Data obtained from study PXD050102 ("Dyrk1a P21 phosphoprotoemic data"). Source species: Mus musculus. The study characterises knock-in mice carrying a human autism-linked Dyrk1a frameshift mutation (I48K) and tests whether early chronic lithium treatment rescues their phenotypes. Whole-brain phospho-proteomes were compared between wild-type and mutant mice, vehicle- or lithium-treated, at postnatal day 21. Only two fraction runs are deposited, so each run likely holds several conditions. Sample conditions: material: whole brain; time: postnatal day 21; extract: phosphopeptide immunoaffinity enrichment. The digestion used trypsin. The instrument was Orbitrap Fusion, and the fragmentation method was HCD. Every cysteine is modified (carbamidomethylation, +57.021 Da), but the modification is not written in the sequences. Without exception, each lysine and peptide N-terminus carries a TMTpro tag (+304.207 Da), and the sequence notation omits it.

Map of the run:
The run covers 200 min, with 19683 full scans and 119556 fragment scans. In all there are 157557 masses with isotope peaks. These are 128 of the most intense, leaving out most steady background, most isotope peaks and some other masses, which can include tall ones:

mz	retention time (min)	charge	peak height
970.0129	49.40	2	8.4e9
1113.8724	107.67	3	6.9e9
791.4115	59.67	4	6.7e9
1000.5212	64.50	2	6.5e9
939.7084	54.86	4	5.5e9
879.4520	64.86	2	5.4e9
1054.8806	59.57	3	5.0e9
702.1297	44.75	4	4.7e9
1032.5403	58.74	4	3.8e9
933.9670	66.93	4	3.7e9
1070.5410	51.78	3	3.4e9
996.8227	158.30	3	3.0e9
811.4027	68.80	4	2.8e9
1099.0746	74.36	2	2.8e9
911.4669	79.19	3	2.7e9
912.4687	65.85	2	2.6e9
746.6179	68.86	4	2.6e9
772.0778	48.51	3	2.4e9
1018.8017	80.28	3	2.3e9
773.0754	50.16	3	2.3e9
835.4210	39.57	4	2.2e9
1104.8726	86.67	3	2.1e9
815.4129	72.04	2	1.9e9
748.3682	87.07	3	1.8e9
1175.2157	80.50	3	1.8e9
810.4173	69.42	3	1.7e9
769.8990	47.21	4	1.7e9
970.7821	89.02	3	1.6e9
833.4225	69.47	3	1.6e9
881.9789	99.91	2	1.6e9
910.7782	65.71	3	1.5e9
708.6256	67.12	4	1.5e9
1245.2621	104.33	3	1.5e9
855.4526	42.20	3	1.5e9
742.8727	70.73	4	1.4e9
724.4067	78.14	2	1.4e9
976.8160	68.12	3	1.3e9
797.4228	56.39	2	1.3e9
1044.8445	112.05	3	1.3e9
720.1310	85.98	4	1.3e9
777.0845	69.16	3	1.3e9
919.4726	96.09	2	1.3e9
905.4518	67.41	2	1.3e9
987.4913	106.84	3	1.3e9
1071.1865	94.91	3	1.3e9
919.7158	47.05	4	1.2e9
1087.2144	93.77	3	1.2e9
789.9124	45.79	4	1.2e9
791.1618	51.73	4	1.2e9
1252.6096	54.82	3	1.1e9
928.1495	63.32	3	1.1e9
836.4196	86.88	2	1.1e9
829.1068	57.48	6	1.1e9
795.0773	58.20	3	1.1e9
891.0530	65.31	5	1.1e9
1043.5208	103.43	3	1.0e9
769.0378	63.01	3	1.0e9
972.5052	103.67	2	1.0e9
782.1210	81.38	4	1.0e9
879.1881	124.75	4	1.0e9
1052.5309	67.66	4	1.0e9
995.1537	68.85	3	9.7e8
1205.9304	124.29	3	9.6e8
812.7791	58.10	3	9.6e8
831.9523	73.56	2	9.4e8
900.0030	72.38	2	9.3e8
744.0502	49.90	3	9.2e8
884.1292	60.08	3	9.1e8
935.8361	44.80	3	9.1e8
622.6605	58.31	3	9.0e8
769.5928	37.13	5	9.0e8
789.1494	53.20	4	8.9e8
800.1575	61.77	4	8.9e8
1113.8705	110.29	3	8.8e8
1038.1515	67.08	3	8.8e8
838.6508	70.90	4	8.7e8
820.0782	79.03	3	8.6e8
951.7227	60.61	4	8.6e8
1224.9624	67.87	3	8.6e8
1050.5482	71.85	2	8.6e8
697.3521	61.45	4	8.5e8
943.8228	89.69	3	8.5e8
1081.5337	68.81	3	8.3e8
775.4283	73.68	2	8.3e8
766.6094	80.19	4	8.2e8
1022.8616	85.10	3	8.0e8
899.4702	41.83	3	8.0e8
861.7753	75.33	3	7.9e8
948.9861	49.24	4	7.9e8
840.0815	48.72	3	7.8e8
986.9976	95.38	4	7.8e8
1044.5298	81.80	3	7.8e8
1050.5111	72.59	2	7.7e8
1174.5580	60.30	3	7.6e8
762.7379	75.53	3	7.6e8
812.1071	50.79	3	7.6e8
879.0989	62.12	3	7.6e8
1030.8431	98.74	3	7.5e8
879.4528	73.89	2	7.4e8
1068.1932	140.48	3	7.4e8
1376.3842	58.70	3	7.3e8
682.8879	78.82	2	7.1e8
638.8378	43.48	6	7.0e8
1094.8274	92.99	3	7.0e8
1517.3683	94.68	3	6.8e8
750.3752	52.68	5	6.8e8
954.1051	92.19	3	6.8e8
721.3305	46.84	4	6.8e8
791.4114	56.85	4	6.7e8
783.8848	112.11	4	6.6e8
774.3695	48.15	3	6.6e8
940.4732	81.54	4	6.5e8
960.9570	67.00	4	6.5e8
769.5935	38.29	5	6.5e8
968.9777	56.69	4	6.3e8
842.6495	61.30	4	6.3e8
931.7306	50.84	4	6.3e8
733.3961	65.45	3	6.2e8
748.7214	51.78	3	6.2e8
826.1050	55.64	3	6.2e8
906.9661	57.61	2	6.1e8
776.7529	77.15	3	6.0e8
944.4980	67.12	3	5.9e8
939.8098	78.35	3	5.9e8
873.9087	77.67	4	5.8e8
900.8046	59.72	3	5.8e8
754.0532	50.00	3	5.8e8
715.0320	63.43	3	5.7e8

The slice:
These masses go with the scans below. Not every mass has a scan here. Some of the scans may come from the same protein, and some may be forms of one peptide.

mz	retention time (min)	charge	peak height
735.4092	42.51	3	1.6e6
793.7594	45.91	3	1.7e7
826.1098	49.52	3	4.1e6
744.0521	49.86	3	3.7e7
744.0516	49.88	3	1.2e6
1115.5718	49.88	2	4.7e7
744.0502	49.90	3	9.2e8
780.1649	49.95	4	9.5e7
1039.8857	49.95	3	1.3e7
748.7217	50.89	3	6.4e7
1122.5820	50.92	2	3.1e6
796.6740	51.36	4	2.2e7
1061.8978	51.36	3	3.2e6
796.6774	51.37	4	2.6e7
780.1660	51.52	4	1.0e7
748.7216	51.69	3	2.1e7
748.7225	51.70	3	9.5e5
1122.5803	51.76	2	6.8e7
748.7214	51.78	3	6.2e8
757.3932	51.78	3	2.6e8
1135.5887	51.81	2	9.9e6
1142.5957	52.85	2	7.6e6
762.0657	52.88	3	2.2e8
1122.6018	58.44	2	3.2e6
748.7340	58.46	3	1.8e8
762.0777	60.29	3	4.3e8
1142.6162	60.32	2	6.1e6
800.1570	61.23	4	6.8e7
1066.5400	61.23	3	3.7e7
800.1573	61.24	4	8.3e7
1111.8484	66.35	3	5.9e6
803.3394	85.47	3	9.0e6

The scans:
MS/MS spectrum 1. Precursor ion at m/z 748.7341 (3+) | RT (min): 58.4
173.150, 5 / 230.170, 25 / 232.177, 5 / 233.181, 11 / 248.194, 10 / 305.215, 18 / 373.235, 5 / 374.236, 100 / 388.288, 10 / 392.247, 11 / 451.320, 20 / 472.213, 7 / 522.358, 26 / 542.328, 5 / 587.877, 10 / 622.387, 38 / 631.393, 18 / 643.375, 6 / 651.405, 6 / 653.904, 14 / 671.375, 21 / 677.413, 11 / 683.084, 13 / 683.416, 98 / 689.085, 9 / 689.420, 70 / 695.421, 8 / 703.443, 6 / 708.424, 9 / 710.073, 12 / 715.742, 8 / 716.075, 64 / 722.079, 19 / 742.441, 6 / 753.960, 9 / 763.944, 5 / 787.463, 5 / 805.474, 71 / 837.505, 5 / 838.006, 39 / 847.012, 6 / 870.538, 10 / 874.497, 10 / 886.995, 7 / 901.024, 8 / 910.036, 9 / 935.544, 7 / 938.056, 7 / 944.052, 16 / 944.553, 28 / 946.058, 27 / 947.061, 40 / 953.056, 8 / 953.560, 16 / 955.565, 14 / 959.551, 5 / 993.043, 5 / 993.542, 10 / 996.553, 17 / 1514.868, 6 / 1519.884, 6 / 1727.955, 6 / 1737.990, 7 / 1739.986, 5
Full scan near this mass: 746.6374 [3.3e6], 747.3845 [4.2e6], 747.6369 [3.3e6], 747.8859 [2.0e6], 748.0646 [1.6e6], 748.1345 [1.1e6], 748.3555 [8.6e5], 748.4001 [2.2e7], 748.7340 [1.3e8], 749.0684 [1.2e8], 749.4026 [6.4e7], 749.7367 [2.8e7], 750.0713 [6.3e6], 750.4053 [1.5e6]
Rank 1: S(+79.97)PATVKS(+79.97)PGEAK, 0.99
Peaks accounted for:
- y1, 451.320
- y2, 522.358
- y3, 651.405
- y4, 708.424
- y5, 805.474
- y11++, 886.995
- b1, 472.213
- y5-H2O, 787.463
- y6-H3PO4, 874.497
- y7-H3PO4++, 653.904
- y8-H3PO4++, 703.443
- y9-H3PO4++, 753.960
- y11-H3PO4++, 838.006
- b3-H3PO4, 542.328
- b4-H3PO4, 643.375
- b5-H3PO4, 742.441
- b6-H3PO4++, 587.877
- b7-H3PO4++, 671.375
- parent-H3PO4+++, 716.075
- intact tag, 305.215

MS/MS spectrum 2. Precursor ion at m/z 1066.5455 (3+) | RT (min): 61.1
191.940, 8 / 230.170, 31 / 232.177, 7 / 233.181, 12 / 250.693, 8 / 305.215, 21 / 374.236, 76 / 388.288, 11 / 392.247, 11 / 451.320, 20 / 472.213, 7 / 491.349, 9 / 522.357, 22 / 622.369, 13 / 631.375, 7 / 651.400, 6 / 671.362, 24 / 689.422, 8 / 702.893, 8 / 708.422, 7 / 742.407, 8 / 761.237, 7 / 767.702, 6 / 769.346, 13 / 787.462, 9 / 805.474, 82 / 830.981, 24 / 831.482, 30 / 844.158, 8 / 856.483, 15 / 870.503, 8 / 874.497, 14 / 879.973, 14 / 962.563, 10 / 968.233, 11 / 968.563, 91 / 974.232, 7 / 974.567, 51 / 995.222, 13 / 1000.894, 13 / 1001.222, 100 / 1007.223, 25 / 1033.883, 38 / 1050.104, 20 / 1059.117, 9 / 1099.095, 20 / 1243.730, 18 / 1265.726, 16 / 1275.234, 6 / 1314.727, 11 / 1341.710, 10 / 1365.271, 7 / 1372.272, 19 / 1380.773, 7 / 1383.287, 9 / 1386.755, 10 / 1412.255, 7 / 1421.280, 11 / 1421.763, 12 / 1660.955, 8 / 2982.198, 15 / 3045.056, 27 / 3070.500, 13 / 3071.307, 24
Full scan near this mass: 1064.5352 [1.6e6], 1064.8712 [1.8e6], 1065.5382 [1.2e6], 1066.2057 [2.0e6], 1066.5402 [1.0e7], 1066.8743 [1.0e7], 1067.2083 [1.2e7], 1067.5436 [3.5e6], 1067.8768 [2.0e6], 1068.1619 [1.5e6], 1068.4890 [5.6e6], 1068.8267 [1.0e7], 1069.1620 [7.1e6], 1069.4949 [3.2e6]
Rank 1: S(+79.97)PAEAKS(+79.97)PGEAKS(+79.97)PGEAK, 0.99
Peaks accounted for:
- y1, 451.320
- y2, 522.357
- y3, 651.400
- y4, 708.422
- y5, 805.474
- y7++, 702.893
- y11++, 879.973
- b1, 472.213
- b4, 769.346
- y5-H2O, 787.462
- y6-H3PO4, 874.497
- y7-H2O, 1386.755
- y8-H3PO4++, 689.422
- y11-H3PO4, 1660.955
- y11-H3PO4++, 830.981
- y17-H3PO4++, 1314.727
- b5-H3PO4, 742.407
- b7-H3PO4, 1341.710
- parent-H3PO4+++, 1033.883
- intact tag, 305.215
- y11-H3PO4++ isotope, 831.482

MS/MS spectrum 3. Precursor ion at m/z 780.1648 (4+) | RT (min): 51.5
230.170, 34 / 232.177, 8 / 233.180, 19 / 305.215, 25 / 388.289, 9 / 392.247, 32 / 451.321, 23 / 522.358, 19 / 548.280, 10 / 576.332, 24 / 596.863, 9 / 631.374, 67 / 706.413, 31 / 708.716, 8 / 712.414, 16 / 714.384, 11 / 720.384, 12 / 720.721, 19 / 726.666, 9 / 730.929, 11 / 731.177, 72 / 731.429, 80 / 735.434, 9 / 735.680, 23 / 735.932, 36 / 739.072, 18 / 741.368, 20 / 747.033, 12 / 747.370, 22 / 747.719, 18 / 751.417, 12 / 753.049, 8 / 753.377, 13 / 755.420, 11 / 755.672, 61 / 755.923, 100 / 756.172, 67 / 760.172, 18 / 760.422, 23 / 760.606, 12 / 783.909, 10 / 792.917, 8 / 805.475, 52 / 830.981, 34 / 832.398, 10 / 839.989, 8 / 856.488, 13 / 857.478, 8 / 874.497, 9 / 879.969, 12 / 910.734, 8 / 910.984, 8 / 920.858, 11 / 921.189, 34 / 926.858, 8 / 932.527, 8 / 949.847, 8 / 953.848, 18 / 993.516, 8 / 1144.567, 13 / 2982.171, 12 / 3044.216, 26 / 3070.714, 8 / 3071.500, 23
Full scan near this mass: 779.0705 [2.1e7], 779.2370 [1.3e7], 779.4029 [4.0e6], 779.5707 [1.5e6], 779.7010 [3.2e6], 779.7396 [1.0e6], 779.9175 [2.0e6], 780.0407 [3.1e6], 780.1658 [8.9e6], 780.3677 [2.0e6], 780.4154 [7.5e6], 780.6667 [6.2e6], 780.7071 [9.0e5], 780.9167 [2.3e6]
Compared with scan 2, this peptide measures about 79.98 Da lighter. The peaks in common include scan 2's y1, y2, y5 and y11++.
Rank 1: SPAEAKS(+79.97)PGEAKS(+79.97)PGEAK, 0.90
Peaks accounted for:
- y1, 451.321
- y2, 522.358
- y5, 805.475
- y11++, 879.969
- b1, 392.247
- b5, 760.422
- b6++, 596.863
- y6-H3PO4, 874.497
- y11-H3PO4++, 830.981
- b7-H3PO4++, 631.374
- parent-H3PO4++++, 755.672
- intact tag, 305.215
- parent-H3PO4++++ isotope, 755.923
- parent-H3PO4++++ 2nd isotope, 756.172

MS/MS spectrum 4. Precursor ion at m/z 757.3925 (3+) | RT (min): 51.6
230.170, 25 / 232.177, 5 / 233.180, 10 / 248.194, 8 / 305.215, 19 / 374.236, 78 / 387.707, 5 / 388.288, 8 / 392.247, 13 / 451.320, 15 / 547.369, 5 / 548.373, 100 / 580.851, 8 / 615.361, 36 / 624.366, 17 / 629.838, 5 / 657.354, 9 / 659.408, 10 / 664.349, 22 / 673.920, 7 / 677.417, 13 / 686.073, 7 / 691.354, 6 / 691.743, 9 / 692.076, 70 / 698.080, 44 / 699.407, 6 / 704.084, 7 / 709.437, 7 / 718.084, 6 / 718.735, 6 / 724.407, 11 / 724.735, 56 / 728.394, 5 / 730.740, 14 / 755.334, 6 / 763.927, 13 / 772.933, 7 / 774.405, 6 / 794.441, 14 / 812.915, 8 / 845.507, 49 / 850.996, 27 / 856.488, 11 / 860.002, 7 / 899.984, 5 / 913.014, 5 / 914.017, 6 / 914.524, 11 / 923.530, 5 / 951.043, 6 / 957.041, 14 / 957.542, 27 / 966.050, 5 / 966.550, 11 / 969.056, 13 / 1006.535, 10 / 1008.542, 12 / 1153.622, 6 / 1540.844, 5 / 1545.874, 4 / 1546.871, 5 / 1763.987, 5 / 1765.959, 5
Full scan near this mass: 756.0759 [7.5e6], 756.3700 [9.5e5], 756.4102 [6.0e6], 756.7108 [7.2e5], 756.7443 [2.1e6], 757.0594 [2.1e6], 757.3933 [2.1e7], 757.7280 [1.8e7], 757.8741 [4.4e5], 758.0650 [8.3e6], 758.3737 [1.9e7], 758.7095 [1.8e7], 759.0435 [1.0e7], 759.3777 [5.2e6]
Rank 1: S(+79.97)PGEAKS(+79.97)PAEPK, 0.99
Peaks accounted for:
- y1, 451.320
- y2, 548.373
- y3, 677.417
- y5, 845.507
- y11++, 899.984
- b4, 755.334
- b6++, 629.838
- y3-H2O, 659.408
- y6-H3PO4, 914.524
- y7-H3PO4++, 673.920
- y8-H3PO4++, 709.437
- y11-H3PO4++, 850.996
- b4-H3PO4, 657.354
- b5-H3PO4, 728.394
- b6-H3PO4++, 580.851
- b7-H3PO4++, 664.349
- b10-H3PO4++, 812.915
- parent-H3PO4+++, 724.735
- intact tag, 305.215

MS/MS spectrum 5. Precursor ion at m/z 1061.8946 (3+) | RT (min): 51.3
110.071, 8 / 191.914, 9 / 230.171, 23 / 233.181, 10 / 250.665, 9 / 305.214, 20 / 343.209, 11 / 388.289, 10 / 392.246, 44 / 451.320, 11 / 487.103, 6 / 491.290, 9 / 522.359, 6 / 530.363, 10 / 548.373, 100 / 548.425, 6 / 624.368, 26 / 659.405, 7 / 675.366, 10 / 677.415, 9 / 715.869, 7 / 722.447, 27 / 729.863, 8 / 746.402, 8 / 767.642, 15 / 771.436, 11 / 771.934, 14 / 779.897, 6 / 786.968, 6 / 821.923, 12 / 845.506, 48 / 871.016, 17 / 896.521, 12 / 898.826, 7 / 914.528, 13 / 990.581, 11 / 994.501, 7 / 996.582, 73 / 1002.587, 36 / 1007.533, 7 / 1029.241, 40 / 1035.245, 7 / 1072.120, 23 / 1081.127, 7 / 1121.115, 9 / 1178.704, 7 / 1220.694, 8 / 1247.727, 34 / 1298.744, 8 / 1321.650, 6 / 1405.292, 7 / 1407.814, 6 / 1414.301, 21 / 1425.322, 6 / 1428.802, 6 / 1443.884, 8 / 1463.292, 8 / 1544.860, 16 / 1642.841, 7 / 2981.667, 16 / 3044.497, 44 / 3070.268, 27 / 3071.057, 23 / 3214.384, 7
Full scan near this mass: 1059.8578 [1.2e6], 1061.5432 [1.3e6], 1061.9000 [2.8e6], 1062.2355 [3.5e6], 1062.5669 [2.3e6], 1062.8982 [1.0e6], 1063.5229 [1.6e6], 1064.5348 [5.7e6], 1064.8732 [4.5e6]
Relative to scan 4, this peptide measures about 913.51 Da heavier. Recurring here: scan 4's y1, y2, y3 and y5.
Rank 1: SPGEAKS(+79.97)PAEPKS(+79.97)PAEPK, 0.99
Peaks accounted for:
- y1, 451.320
- y2, 548.373
- y3, 677.415
- y5, 845.506
- y8++, 771.436
- b1, 392.246
- b4, 675.366
- b5, 746.402
- b6, 1178.704
- b10, 1642.841
- b10++, 821.923
- y2-H2O, 530.363
- y3-H2O, 659.405
- y6-H3PO4, 914.528
- y6-H2O, 994.501
- y8-H3PO4, 1443.884
- y8-H3PO4++, 722.447
- y9-H3PO4++, 786.968
- y11-H3PO4++, 871.016
- b7-H3PO4, 1247.727
- b7-H3PO4++, 624.368
- b10-H3PO4, 1544.860
- b13-H3PO4++, 1121.115
- parent-H3PO4+++, 1029.241
- intact tag, 305.214
- y8++ isotope, 771.934

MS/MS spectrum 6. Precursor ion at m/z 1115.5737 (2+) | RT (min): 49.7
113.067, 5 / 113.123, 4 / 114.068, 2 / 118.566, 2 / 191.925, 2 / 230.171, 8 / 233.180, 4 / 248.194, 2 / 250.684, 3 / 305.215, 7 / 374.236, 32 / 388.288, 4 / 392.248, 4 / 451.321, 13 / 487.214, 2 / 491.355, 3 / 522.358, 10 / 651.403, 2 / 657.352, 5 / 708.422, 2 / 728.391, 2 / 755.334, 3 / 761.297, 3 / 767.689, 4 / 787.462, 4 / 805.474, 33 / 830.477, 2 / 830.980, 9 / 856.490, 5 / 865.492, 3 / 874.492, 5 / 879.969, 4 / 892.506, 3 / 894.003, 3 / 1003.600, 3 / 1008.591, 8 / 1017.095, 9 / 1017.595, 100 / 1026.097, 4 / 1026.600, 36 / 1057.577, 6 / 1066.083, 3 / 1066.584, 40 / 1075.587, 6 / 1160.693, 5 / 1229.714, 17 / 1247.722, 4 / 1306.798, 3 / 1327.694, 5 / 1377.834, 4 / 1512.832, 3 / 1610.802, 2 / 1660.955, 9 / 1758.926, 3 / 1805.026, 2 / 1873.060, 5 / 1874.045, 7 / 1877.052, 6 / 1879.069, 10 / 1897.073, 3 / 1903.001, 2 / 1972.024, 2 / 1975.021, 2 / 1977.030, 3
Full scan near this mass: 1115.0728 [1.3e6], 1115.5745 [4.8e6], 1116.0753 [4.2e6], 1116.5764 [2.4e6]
Relative to scan 3, the neutral mass is about 887.50 Da lighter. The peaks in common include that scan's y1, y2, y5 and y11++.
Rank 1: S(+79.97)PGEAKS(+79.97)PGEAK, 0.99
Peaks accounted for:
- y1, 451.321
- y2, 522.358
- y3, 651.403
- y4, 708.422
- y5, 805.474
- y11, 1758.926
- y11++, 879.969
- b4, 755.334
- y5-H2O, 787.462
- y6-H3PO4, 874.492
- y7-H3PO4, 1306.798
- y8-H3PO4, 1377.834
- y11-H3PO4, 1660.955
- y11-H3PO4++, 830.980
- b4-H3PO4, 657.352
- b5-H3PO4, 728.391
- b6-H3PO4, 1160.693
- b7-H3PO4, 1327.694
- b10-H3PO4, 1610.802
- parent-H3PO4++, 1066.584
- intact tag, 305.215

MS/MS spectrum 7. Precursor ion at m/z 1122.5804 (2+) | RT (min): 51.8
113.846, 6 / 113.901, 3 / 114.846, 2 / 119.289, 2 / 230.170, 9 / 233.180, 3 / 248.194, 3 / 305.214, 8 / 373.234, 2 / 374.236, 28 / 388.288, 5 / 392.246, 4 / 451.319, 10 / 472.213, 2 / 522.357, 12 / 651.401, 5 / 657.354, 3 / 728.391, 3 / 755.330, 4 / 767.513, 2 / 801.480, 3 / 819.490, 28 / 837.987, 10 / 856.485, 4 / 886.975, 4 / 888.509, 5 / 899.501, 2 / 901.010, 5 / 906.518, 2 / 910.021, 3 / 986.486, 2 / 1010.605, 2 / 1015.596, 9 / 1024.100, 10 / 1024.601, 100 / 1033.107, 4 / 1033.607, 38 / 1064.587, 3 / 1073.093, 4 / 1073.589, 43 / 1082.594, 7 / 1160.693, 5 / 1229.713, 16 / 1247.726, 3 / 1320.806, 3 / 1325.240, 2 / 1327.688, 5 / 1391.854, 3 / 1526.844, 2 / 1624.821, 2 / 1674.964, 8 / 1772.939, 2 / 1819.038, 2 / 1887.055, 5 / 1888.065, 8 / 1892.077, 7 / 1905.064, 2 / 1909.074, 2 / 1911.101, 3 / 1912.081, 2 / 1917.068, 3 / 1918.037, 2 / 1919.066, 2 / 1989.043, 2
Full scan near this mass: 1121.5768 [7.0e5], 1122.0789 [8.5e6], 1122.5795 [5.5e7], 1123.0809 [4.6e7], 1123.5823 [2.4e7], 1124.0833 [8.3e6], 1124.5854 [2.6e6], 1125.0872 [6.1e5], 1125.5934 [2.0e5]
Rank 1: S(+79.97)PGEAKS(+79.97)PAEAK, 0.99
Peaks accounted for:
- y1, 451.319
- y2, 522.357
- y3, 651.401
- y5, 819.490
- y6, 986.486
- y11, 1772.939
- y11++, 886.975
- b1, 472.213
- b4, 755.330
- y5-H2O, 801.480
- y6-H3PO4, 888.509
- y7-H3PO4, 1320.806
- y8-H3PO4, 1391.854
- y11-H3PO4, 1674.964
- y11-H3PO4++, 837.987
- b4-H3PO4, 657.354
- b5-H3PO4, 728.391
- b6-H3PO4, 1160.693
- b7-H3PO4, 1327.688
- b10-H3PO4, 1624.821
- parent-H3PO4++, 1073.589
- intact tag, 305.214

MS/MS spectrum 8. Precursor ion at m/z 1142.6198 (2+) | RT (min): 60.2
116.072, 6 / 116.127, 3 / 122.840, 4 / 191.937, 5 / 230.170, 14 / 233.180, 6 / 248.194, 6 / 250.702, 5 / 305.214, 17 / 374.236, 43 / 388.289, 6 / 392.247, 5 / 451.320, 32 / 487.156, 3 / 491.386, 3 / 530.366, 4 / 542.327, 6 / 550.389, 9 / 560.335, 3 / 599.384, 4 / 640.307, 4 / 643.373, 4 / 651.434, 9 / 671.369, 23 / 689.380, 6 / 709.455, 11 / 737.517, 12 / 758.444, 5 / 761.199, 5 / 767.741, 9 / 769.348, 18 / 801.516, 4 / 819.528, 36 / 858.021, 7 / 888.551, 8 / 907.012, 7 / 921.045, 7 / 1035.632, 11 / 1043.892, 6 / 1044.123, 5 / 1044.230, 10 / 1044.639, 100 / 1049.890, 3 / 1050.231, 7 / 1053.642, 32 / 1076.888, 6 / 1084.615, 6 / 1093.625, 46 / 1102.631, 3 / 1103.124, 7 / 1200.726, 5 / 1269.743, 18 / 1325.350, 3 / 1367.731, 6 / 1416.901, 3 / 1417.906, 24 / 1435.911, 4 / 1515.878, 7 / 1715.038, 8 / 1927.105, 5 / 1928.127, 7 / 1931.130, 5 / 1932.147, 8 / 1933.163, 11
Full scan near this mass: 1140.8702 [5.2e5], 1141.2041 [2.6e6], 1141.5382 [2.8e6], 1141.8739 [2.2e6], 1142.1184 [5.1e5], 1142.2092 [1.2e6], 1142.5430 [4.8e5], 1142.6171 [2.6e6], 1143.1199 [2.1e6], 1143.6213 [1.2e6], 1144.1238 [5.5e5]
Rank 1: S(+79.97)PAEPKS(+79.97)PATVK, 0.99
Peaks accounted for:
- y1, 451.320
- y2, 550.389
- y3, 651.434
- y5, 819.528
- y8, 1515.878
- y8++, 758.444
- y11++, 907.012
- b3, 640.307
- b4, 769.348
- y5-H2O, 801.516
- y6-H3PO4, 888.551
- y8-H3PO4, 1417.906
- y8-H3PO4++, 709.455
- y11-H3PO4, 1715.038
- y11-H3PO4++, 858.021
- b3-H3PO4, 542.327
- b4-H3PO4, 671.369
- b6-H3PO4, 1200.726
- b7-H3PO4, 1367.731
- parent-H3PO4++, 1093.625
- intact tag, 305.214

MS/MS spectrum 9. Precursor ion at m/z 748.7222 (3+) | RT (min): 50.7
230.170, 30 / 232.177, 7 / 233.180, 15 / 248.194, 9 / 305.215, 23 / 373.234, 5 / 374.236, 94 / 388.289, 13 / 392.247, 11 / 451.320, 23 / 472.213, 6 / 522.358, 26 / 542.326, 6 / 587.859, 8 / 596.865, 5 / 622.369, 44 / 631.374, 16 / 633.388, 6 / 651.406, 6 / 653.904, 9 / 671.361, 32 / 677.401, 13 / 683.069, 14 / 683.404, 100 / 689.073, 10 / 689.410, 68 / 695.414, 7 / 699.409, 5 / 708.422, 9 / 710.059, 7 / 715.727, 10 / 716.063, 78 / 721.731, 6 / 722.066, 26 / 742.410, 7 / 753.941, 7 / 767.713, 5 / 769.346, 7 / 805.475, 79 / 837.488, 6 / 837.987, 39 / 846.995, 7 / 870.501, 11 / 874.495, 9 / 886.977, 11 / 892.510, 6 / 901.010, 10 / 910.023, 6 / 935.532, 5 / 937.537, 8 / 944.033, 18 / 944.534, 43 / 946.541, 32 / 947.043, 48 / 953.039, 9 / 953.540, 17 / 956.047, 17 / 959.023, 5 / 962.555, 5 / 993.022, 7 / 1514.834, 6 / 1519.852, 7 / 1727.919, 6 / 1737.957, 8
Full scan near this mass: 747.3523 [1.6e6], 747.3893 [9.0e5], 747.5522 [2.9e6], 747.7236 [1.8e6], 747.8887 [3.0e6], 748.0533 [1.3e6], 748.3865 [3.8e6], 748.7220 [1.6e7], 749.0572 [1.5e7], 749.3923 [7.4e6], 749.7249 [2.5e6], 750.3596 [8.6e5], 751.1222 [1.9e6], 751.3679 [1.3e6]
Compared with scan 3, this peptide measures about 873.49 Da lighter. The peaks in common include that scan's y1, y2 and y5.
Rank 1: S(+79.97)PAEAKS(+79.97)PGEAK, 0.99
Peaks accounted for:
- y1, 451.320
- y2, 522.358
- y3, 651.406
- y4, 708.422
- y5, 805.475
- y11++, 886.977
- b1, 472.213
- b4, 769.346
- y3-H2O, 633.388
- y6-H3PO4, 874.495
- y7-H3PO4++, 653.904
- y9-H3PO4++, 753.941
- y11-H3PO4++, 837.987
- b3-H3PO4, 542.326
- b5-H3PO4, 742.410
- b6-H3PO4++, 587.859
- parent-H3PO4+++, 716.063
- intact tag, 305.215

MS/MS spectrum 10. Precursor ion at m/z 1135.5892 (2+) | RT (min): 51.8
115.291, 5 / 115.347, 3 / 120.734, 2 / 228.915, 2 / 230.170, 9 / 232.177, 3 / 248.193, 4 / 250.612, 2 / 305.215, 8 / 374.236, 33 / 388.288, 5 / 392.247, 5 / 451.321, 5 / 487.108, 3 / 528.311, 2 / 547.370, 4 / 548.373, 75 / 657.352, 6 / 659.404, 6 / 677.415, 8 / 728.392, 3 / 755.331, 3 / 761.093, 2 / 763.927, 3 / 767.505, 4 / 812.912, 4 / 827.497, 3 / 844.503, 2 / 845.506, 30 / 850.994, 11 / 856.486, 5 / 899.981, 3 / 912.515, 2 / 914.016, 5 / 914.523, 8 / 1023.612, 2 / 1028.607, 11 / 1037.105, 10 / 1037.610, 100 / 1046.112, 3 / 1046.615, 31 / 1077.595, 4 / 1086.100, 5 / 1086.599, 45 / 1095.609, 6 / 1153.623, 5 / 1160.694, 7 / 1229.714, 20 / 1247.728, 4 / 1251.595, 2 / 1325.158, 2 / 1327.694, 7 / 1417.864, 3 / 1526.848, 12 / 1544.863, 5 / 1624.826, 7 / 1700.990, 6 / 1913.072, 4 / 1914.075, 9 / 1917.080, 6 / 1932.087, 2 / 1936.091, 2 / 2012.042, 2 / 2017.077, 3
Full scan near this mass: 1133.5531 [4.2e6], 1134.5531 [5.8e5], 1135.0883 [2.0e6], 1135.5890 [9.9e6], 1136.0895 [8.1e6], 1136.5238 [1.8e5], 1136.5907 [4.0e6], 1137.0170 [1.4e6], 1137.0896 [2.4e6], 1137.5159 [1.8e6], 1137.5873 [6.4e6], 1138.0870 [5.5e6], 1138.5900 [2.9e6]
The same neutral mass as scan 4, in a different charge state and at about the same time. Recurring here: scan 4's b4, y1, y2, y3, y5 and y11++.
Rank 1: S(+79.97)PGEAKS(+79.97)PAEPK, 0.99
Peaks accounted for:
- y1, 451.321
- y2, 548.373
- y3, 677.415
- y5, 845.506
- y11++, 899.981
- b4, 755.331
- y3-H2O, 659.404
- y5-H2O, 827.497
- y6-H3PO4, 914.523
- y8-H3PO4, 1417.864
- y11-H3PO4, 1700.990
- y11-H3PO4++, 850.994
- b3-H3PO4, 528.311
- b4-H3PO4, 657.352
- b5-H3PO4, 728.392
- b6-H3PO4, 1160.694
- b7-H3PO4, 1327.694
- b10-H3PO4, 1624.826
- b10-H3PO4++, 812.912
- parent-H3PO4++, 1086.599
- intact tag, 305.215

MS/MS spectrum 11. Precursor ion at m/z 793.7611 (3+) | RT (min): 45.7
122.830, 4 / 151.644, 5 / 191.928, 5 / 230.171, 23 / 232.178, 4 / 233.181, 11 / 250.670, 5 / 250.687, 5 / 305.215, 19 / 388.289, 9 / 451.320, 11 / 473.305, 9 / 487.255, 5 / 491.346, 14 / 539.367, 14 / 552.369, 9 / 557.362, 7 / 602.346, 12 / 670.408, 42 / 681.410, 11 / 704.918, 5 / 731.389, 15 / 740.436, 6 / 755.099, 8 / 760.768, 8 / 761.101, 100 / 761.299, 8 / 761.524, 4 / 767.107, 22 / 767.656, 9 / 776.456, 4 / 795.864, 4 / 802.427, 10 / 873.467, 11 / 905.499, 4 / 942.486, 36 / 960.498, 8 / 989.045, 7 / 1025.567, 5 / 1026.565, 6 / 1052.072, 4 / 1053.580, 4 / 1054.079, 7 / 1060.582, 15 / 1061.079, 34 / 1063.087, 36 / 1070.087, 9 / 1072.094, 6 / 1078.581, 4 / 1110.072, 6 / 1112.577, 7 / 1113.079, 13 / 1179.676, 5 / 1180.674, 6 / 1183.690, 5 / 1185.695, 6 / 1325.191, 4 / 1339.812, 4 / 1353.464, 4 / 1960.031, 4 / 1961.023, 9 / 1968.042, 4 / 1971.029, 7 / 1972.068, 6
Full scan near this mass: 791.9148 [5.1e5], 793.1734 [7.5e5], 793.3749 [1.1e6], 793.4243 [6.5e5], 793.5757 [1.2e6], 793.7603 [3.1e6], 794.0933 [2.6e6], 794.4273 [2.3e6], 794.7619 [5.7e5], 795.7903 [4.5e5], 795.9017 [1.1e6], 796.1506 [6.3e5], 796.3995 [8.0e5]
Rank 1: PAEEAAS(+79.97)PEKETK, 0.99
Peaks accounted for:
- y1, 451.320
- y2, 552.369
- y3, 681.410
- y4++, 557.362
- y6, 1339.812
- y6++, 670.408
- b2, 473.305
- b3, 602.346
- b4, 731.389
- b5, 802.427
- b6, 873.467
- y7-H3PO4++, 704.918
- y8-H3PO4++, 740.436
- b7-H3PO4, 942.486
- parent-H3PO4+++, 761.101
- intact tag, 305.215

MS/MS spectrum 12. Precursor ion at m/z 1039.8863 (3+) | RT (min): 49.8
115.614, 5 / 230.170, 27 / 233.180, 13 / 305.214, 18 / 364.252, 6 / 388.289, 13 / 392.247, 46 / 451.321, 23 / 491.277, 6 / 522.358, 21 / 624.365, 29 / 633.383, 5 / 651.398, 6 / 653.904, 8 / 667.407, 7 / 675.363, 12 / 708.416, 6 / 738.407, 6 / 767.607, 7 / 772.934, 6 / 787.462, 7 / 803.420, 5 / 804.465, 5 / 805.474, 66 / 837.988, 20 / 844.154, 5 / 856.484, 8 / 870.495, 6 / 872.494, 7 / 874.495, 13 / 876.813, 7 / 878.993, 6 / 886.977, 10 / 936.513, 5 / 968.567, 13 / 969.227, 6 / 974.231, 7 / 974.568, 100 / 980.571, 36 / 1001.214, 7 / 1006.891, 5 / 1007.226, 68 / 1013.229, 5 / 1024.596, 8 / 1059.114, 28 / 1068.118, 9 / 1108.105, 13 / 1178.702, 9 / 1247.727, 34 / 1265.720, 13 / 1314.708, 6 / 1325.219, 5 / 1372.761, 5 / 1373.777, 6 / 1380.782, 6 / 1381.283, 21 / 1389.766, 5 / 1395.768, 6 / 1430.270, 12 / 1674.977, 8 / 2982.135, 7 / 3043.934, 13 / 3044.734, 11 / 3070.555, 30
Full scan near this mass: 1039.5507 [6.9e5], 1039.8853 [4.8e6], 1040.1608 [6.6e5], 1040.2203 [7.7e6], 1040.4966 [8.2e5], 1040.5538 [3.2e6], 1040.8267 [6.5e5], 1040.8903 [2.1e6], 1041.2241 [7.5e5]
Relative to scan 7, the neutral mass is about 873.49 Da heavier. The peaks in common include scan 7's y1, y2 and y3.
Rank 1: SPGEAKS(+79.97)PAEAKS(+79.97)PGEAK, 0.99
Peaks accounted for:
- y1, 451.321
- y2, 522.358
- y3, 651.398
- y4, 708.416
- y5, 805.474
- y8++, 738.407
- y11++, 886.977
- b1, 392.247
- b4, 675.363
- b6, 1178.702
- y3-H2O, 633.383
- y5-H2O, 787.462
- y6-H3PO4, 874.495
- y7-H3PO4++, 653.904
- y11-H3PO4, 1674.977
- y11-H3PO4++, 837.988
- y17-H3PO4++, 1314.708
- b7-H3PO4, 1247.727
- b7-H3PO4++, 624.365
- b10-H3PO4++, 772.934
- b12-H3PO4++, 1024.596
- b13-H3PO4++, 1108.105
- a1, 364.252
- parent-H3PO4+++, 1007.226
- intact tag, 305.214

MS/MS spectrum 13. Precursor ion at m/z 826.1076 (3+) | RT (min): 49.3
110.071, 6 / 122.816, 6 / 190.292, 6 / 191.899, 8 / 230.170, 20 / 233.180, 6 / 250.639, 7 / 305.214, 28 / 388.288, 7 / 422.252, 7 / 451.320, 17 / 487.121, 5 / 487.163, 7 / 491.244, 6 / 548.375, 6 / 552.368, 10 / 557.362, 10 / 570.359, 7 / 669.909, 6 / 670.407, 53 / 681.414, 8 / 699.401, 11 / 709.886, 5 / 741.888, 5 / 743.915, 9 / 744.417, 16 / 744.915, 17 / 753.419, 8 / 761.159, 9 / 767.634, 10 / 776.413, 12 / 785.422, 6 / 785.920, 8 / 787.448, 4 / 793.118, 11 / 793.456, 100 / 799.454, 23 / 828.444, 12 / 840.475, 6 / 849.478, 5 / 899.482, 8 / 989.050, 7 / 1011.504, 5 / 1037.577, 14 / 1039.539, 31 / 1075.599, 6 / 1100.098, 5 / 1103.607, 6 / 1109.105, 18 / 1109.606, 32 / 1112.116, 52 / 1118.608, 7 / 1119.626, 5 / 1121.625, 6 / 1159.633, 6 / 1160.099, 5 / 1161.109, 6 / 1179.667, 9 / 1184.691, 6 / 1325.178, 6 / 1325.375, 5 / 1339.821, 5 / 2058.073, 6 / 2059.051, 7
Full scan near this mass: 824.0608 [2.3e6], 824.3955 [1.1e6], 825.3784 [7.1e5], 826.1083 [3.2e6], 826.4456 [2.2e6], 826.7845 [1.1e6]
Relative to scan 11, this peptide measures about 97.04 Da heavier. The peaks in common include scan 11's y1, y2, y3, y4++, y6 and y6++. Moved by the same mass: scan 11's b2 to 570.359 (b3 here), b3 to 699.401 (b4 here), b4 to 828.444 (b5 here), b5 to 899.482 (b6 here).
Rank 1: PPAEEAAS(+79.97)PEKETK, 0.99
Peaks accounted for:
- y1, 451.320
- y2, 552.368
- y3, 681.414
- y4++, 557.362
- y6, 1339.821
- y6++, 670.407
- b3, 570.359
- b4, 699.401
- b5, 828.444
- b6, 899.482
- y10-H3PO4++, 840.475
- y13-H3PO4++, 989.050
- b8-H3PO4, 1039.539
- b11-H3PO4++, 849.478
- parent-H3PO4+++, 793.456
- intact tag, 305.214

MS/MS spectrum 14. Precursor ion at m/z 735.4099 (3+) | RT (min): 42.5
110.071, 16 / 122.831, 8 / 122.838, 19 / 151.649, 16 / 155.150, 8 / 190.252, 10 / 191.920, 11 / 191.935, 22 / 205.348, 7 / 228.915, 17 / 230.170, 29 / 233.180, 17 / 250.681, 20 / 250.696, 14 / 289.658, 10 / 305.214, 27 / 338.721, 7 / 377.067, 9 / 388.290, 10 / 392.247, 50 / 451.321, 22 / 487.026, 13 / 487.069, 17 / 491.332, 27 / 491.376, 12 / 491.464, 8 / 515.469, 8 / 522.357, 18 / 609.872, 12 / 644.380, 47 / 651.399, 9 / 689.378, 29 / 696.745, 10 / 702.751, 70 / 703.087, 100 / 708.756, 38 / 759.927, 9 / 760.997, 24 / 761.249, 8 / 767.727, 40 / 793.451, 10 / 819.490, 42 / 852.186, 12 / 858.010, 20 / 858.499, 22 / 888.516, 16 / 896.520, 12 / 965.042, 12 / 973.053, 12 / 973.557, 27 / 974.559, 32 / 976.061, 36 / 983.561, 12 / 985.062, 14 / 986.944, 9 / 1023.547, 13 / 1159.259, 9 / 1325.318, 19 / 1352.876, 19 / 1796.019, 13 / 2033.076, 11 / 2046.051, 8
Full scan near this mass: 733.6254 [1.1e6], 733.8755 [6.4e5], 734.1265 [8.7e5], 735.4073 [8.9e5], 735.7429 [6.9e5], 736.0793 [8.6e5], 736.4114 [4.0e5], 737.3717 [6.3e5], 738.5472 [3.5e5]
Rank 1: SPAEPKS(+79.97)PAEAK, 0.99
Peaks accounted for:
- y1, 451.321
- y2, 522.357
- y3, 651.399
- y5, 819.490
- b1, 392.247
- b4, 689.378
- b6++, 609.872
- y6-H3PO4, 888.516
- y11-H3PO4++, 858.010
- b7-H3PO4++, 644.380
- parent-H3PO4+++, 702.751
- intact tag, 305.214
- parent-H3PO4+++ isotope, 703.087

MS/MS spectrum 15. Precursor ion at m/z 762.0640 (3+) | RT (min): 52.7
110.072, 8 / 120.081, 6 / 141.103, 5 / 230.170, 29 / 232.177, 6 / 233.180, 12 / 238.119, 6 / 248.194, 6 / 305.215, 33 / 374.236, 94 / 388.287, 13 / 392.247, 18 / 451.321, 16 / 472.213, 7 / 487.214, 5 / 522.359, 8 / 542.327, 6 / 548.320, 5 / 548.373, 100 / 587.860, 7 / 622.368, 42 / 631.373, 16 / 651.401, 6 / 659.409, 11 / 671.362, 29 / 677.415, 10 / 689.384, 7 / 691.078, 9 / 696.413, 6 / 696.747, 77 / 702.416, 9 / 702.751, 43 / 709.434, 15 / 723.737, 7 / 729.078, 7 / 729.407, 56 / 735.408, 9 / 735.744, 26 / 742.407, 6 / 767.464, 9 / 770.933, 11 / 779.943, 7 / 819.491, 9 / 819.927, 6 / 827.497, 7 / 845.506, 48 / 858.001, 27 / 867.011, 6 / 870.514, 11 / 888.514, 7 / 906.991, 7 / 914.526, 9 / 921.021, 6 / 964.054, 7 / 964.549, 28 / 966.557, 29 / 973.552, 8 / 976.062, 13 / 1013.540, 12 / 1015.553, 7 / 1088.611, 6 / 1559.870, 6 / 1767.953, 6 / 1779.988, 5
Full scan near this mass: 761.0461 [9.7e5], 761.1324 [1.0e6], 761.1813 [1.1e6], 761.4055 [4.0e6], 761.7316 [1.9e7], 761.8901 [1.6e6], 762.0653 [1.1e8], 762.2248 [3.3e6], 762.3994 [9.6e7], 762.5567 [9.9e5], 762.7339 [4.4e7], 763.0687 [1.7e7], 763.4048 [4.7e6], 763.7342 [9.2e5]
Rank 1: S(+79.97)PAEAKS(+79.97)PAEPK, 0.99
Peaks accounted for:
- y1, 451.321
- y2, 548.373
- y3, 677.415
- y5, 845.506
- y11++, 906.991
- b1, 472.213
- y3-H2O, 659.409
- y5-H2O, 827.497
- y6-H3PO4, 914.526
- y8-H3PO4++, 709.434
- y11-H3PO4++, 858.001
- b3-H3PO4, 542.327
- b4-H3PO4, 671.362
- b5-H3PO4, 742.407
- b6-H3PO4++, 587.860
- b10-H3PO4++, 819.927
- parent-H3PO4+++, 729.407
- intact tag, 305.215

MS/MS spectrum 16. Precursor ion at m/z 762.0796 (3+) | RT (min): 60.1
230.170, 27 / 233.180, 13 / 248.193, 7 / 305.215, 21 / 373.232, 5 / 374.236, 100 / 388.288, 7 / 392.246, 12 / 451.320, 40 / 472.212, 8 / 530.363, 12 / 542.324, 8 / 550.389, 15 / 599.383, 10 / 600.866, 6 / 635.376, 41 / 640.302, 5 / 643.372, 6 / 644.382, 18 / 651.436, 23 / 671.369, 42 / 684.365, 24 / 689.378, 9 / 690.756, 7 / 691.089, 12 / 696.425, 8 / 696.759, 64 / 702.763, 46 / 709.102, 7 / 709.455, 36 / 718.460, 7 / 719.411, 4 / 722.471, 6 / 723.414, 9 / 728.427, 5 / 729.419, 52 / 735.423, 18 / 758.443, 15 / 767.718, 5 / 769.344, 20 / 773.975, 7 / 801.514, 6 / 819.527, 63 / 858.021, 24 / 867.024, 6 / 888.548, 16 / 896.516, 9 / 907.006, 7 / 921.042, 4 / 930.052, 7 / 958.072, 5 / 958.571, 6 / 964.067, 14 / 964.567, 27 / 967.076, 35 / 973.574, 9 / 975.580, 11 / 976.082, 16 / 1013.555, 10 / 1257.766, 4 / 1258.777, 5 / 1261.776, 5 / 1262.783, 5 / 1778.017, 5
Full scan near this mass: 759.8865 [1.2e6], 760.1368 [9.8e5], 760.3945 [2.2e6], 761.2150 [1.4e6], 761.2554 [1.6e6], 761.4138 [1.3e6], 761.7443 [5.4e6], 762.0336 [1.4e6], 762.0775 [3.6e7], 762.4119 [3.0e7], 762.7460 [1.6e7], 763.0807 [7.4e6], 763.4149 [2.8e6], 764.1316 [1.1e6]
The same neutral mass as scan 8, at another charge and at about the same time. Shared peaks include that scan's b3, b4, y1, y2, y3, y5, y8++ and y11++.
Rank 1: S(+79.97)PAEPKS(+79.97)PATVK, 0.99
Peaks accounted for:
- y1, 451.320
- y2, 550.389
- y3, 651.436
- y4, 722.471
- y5, 819.527
- y8++, 758.443
- y11++, 907.006
- b1, 472.212
- b3, 640.302
- b4, 769.344
- y5-H2O, 801.514
- y6-H3PO4, 888.548
- y8-H3PO4++, 709.455
- y9-H3PO4++, 773.975
- y11-H3PO4++, 858.021
- b3-H3PO4, 542.324
- b4-H3PO4, 671.369
- b6-H3PO4++, 600.866
- b7-H3PO4++, 684.365
- parent-H3PO4+++, 729.419
- intact tag, 305.215

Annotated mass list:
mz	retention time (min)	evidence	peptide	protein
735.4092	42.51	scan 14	SPAEPKS(+79.97)PAEAK	Nefh
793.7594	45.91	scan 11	PAEEAAS(+79.97)PEKETK	Nefh
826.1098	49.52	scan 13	PPAEEAAS(+79.97)PEKETK	Nefh
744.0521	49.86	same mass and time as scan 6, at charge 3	S(+79.97)PGEAKS(+79.97)PGEAK	Nefh
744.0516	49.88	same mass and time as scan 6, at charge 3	S(+79.97)PGEAKS(+79.97)PGEAK	Nefh
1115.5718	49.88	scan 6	S(+79.97)PGEAKS(+79.97)PGEAK	Nefh
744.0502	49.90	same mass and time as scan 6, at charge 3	S(+79.97)PGEAKS(+79.97)PGEAK	Nefh
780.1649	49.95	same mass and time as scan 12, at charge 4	SPGEAKS(+79.97)PAEAKS(+79.97)PGEAK	Nefh
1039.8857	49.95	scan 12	SPGEAKS(+79.97)PAEAKS(+79.97)PGEAK	Nefh
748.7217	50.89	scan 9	S(+79.97)PAEAKS(+79.97)PGEAK	Nefh
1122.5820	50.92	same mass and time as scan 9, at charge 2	S(+79.97)PAEAKS(+79.97)PGEAK	Nefh
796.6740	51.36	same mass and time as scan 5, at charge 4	SPGEAKS(+79.97)PAEPKS(+79.97)PAEPK	Nefh
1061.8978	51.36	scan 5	SPGEAKS(+79.97)PAEPKS(+79.97)PAEPK	Nefh
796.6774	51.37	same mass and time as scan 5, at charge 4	SPGEAKS(+79.97)PAEPKS(+79.97)PAEPK	Nefh
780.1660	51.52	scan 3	SPAEAKS(+79.97)PGEAKS(+79.97)PGEAK	Nefh
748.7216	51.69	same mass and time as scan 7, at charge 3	S(+79.97)PGEAKS(+79.97)PAEAK	Nefh
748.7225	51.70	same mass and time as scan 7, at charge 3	S(+79.97)PGEAKS(+79.97)PAEAK	Nefh
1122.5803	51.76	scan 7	S(+79.97)PGEAKS(+79.97)PAEAK	Nefh
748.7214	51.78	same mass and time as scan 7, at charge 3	S(+79.97)PGEAKS(+79.97)PAEAK	Nefh
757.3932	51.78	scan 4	S(+79.97)PGEAKS(+79.97)PAEPK	Nefh
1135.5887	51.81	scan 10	S(+79.97)PGEAKS(+79.97)PAEPK	Nefh
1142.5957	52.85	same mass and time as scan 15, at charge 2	S(+79.97)PAEAKS(+79.97)PAEPK	Nefh
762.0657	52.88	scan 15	S(+79.97)PAEAKS(+79.97)PAEPK	Nefh
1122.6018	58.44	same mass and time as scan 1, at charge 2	S(+79.97)PATVKS(+79.97)PGEAK	Nefh
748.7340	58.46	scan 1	S(+79.97)PATVKS(+79.97)PGEAK	Nefh
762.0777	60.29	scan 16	S(+79.97)PAEPKS(+79.97)PATVK	Nefh
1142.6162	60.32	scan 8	S(+79.97)PAEPKS(+79.97)PATVK	Nefh
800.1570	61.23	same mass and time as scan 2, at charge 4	S(+79.97)PAEAKS(+79.97)PGEAKS(+79.97)PGEAK	Nefh
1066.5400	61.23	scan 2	S(+79.97)PAEAKS(+79.97)PGEAKS(+79.97)PGEAK	Nefh
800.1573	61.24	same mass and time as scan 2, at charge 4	S(+79.97)PAEAKS(+79.97)PGEAKS(+79.97)PGEAK	Nefh
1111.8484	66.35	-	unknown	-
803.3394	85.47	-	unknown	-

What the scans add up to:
- Scans 1, 2, 3, 4, 5, 6, 7, 8, 9, 10, 11, 12, 13, 14, 15 and 16: 13 peptides of Neurofilament heavy polypeptide (Nefh, P19246). These scans cover residues 501-514 and 523-594 of its 1090 residues.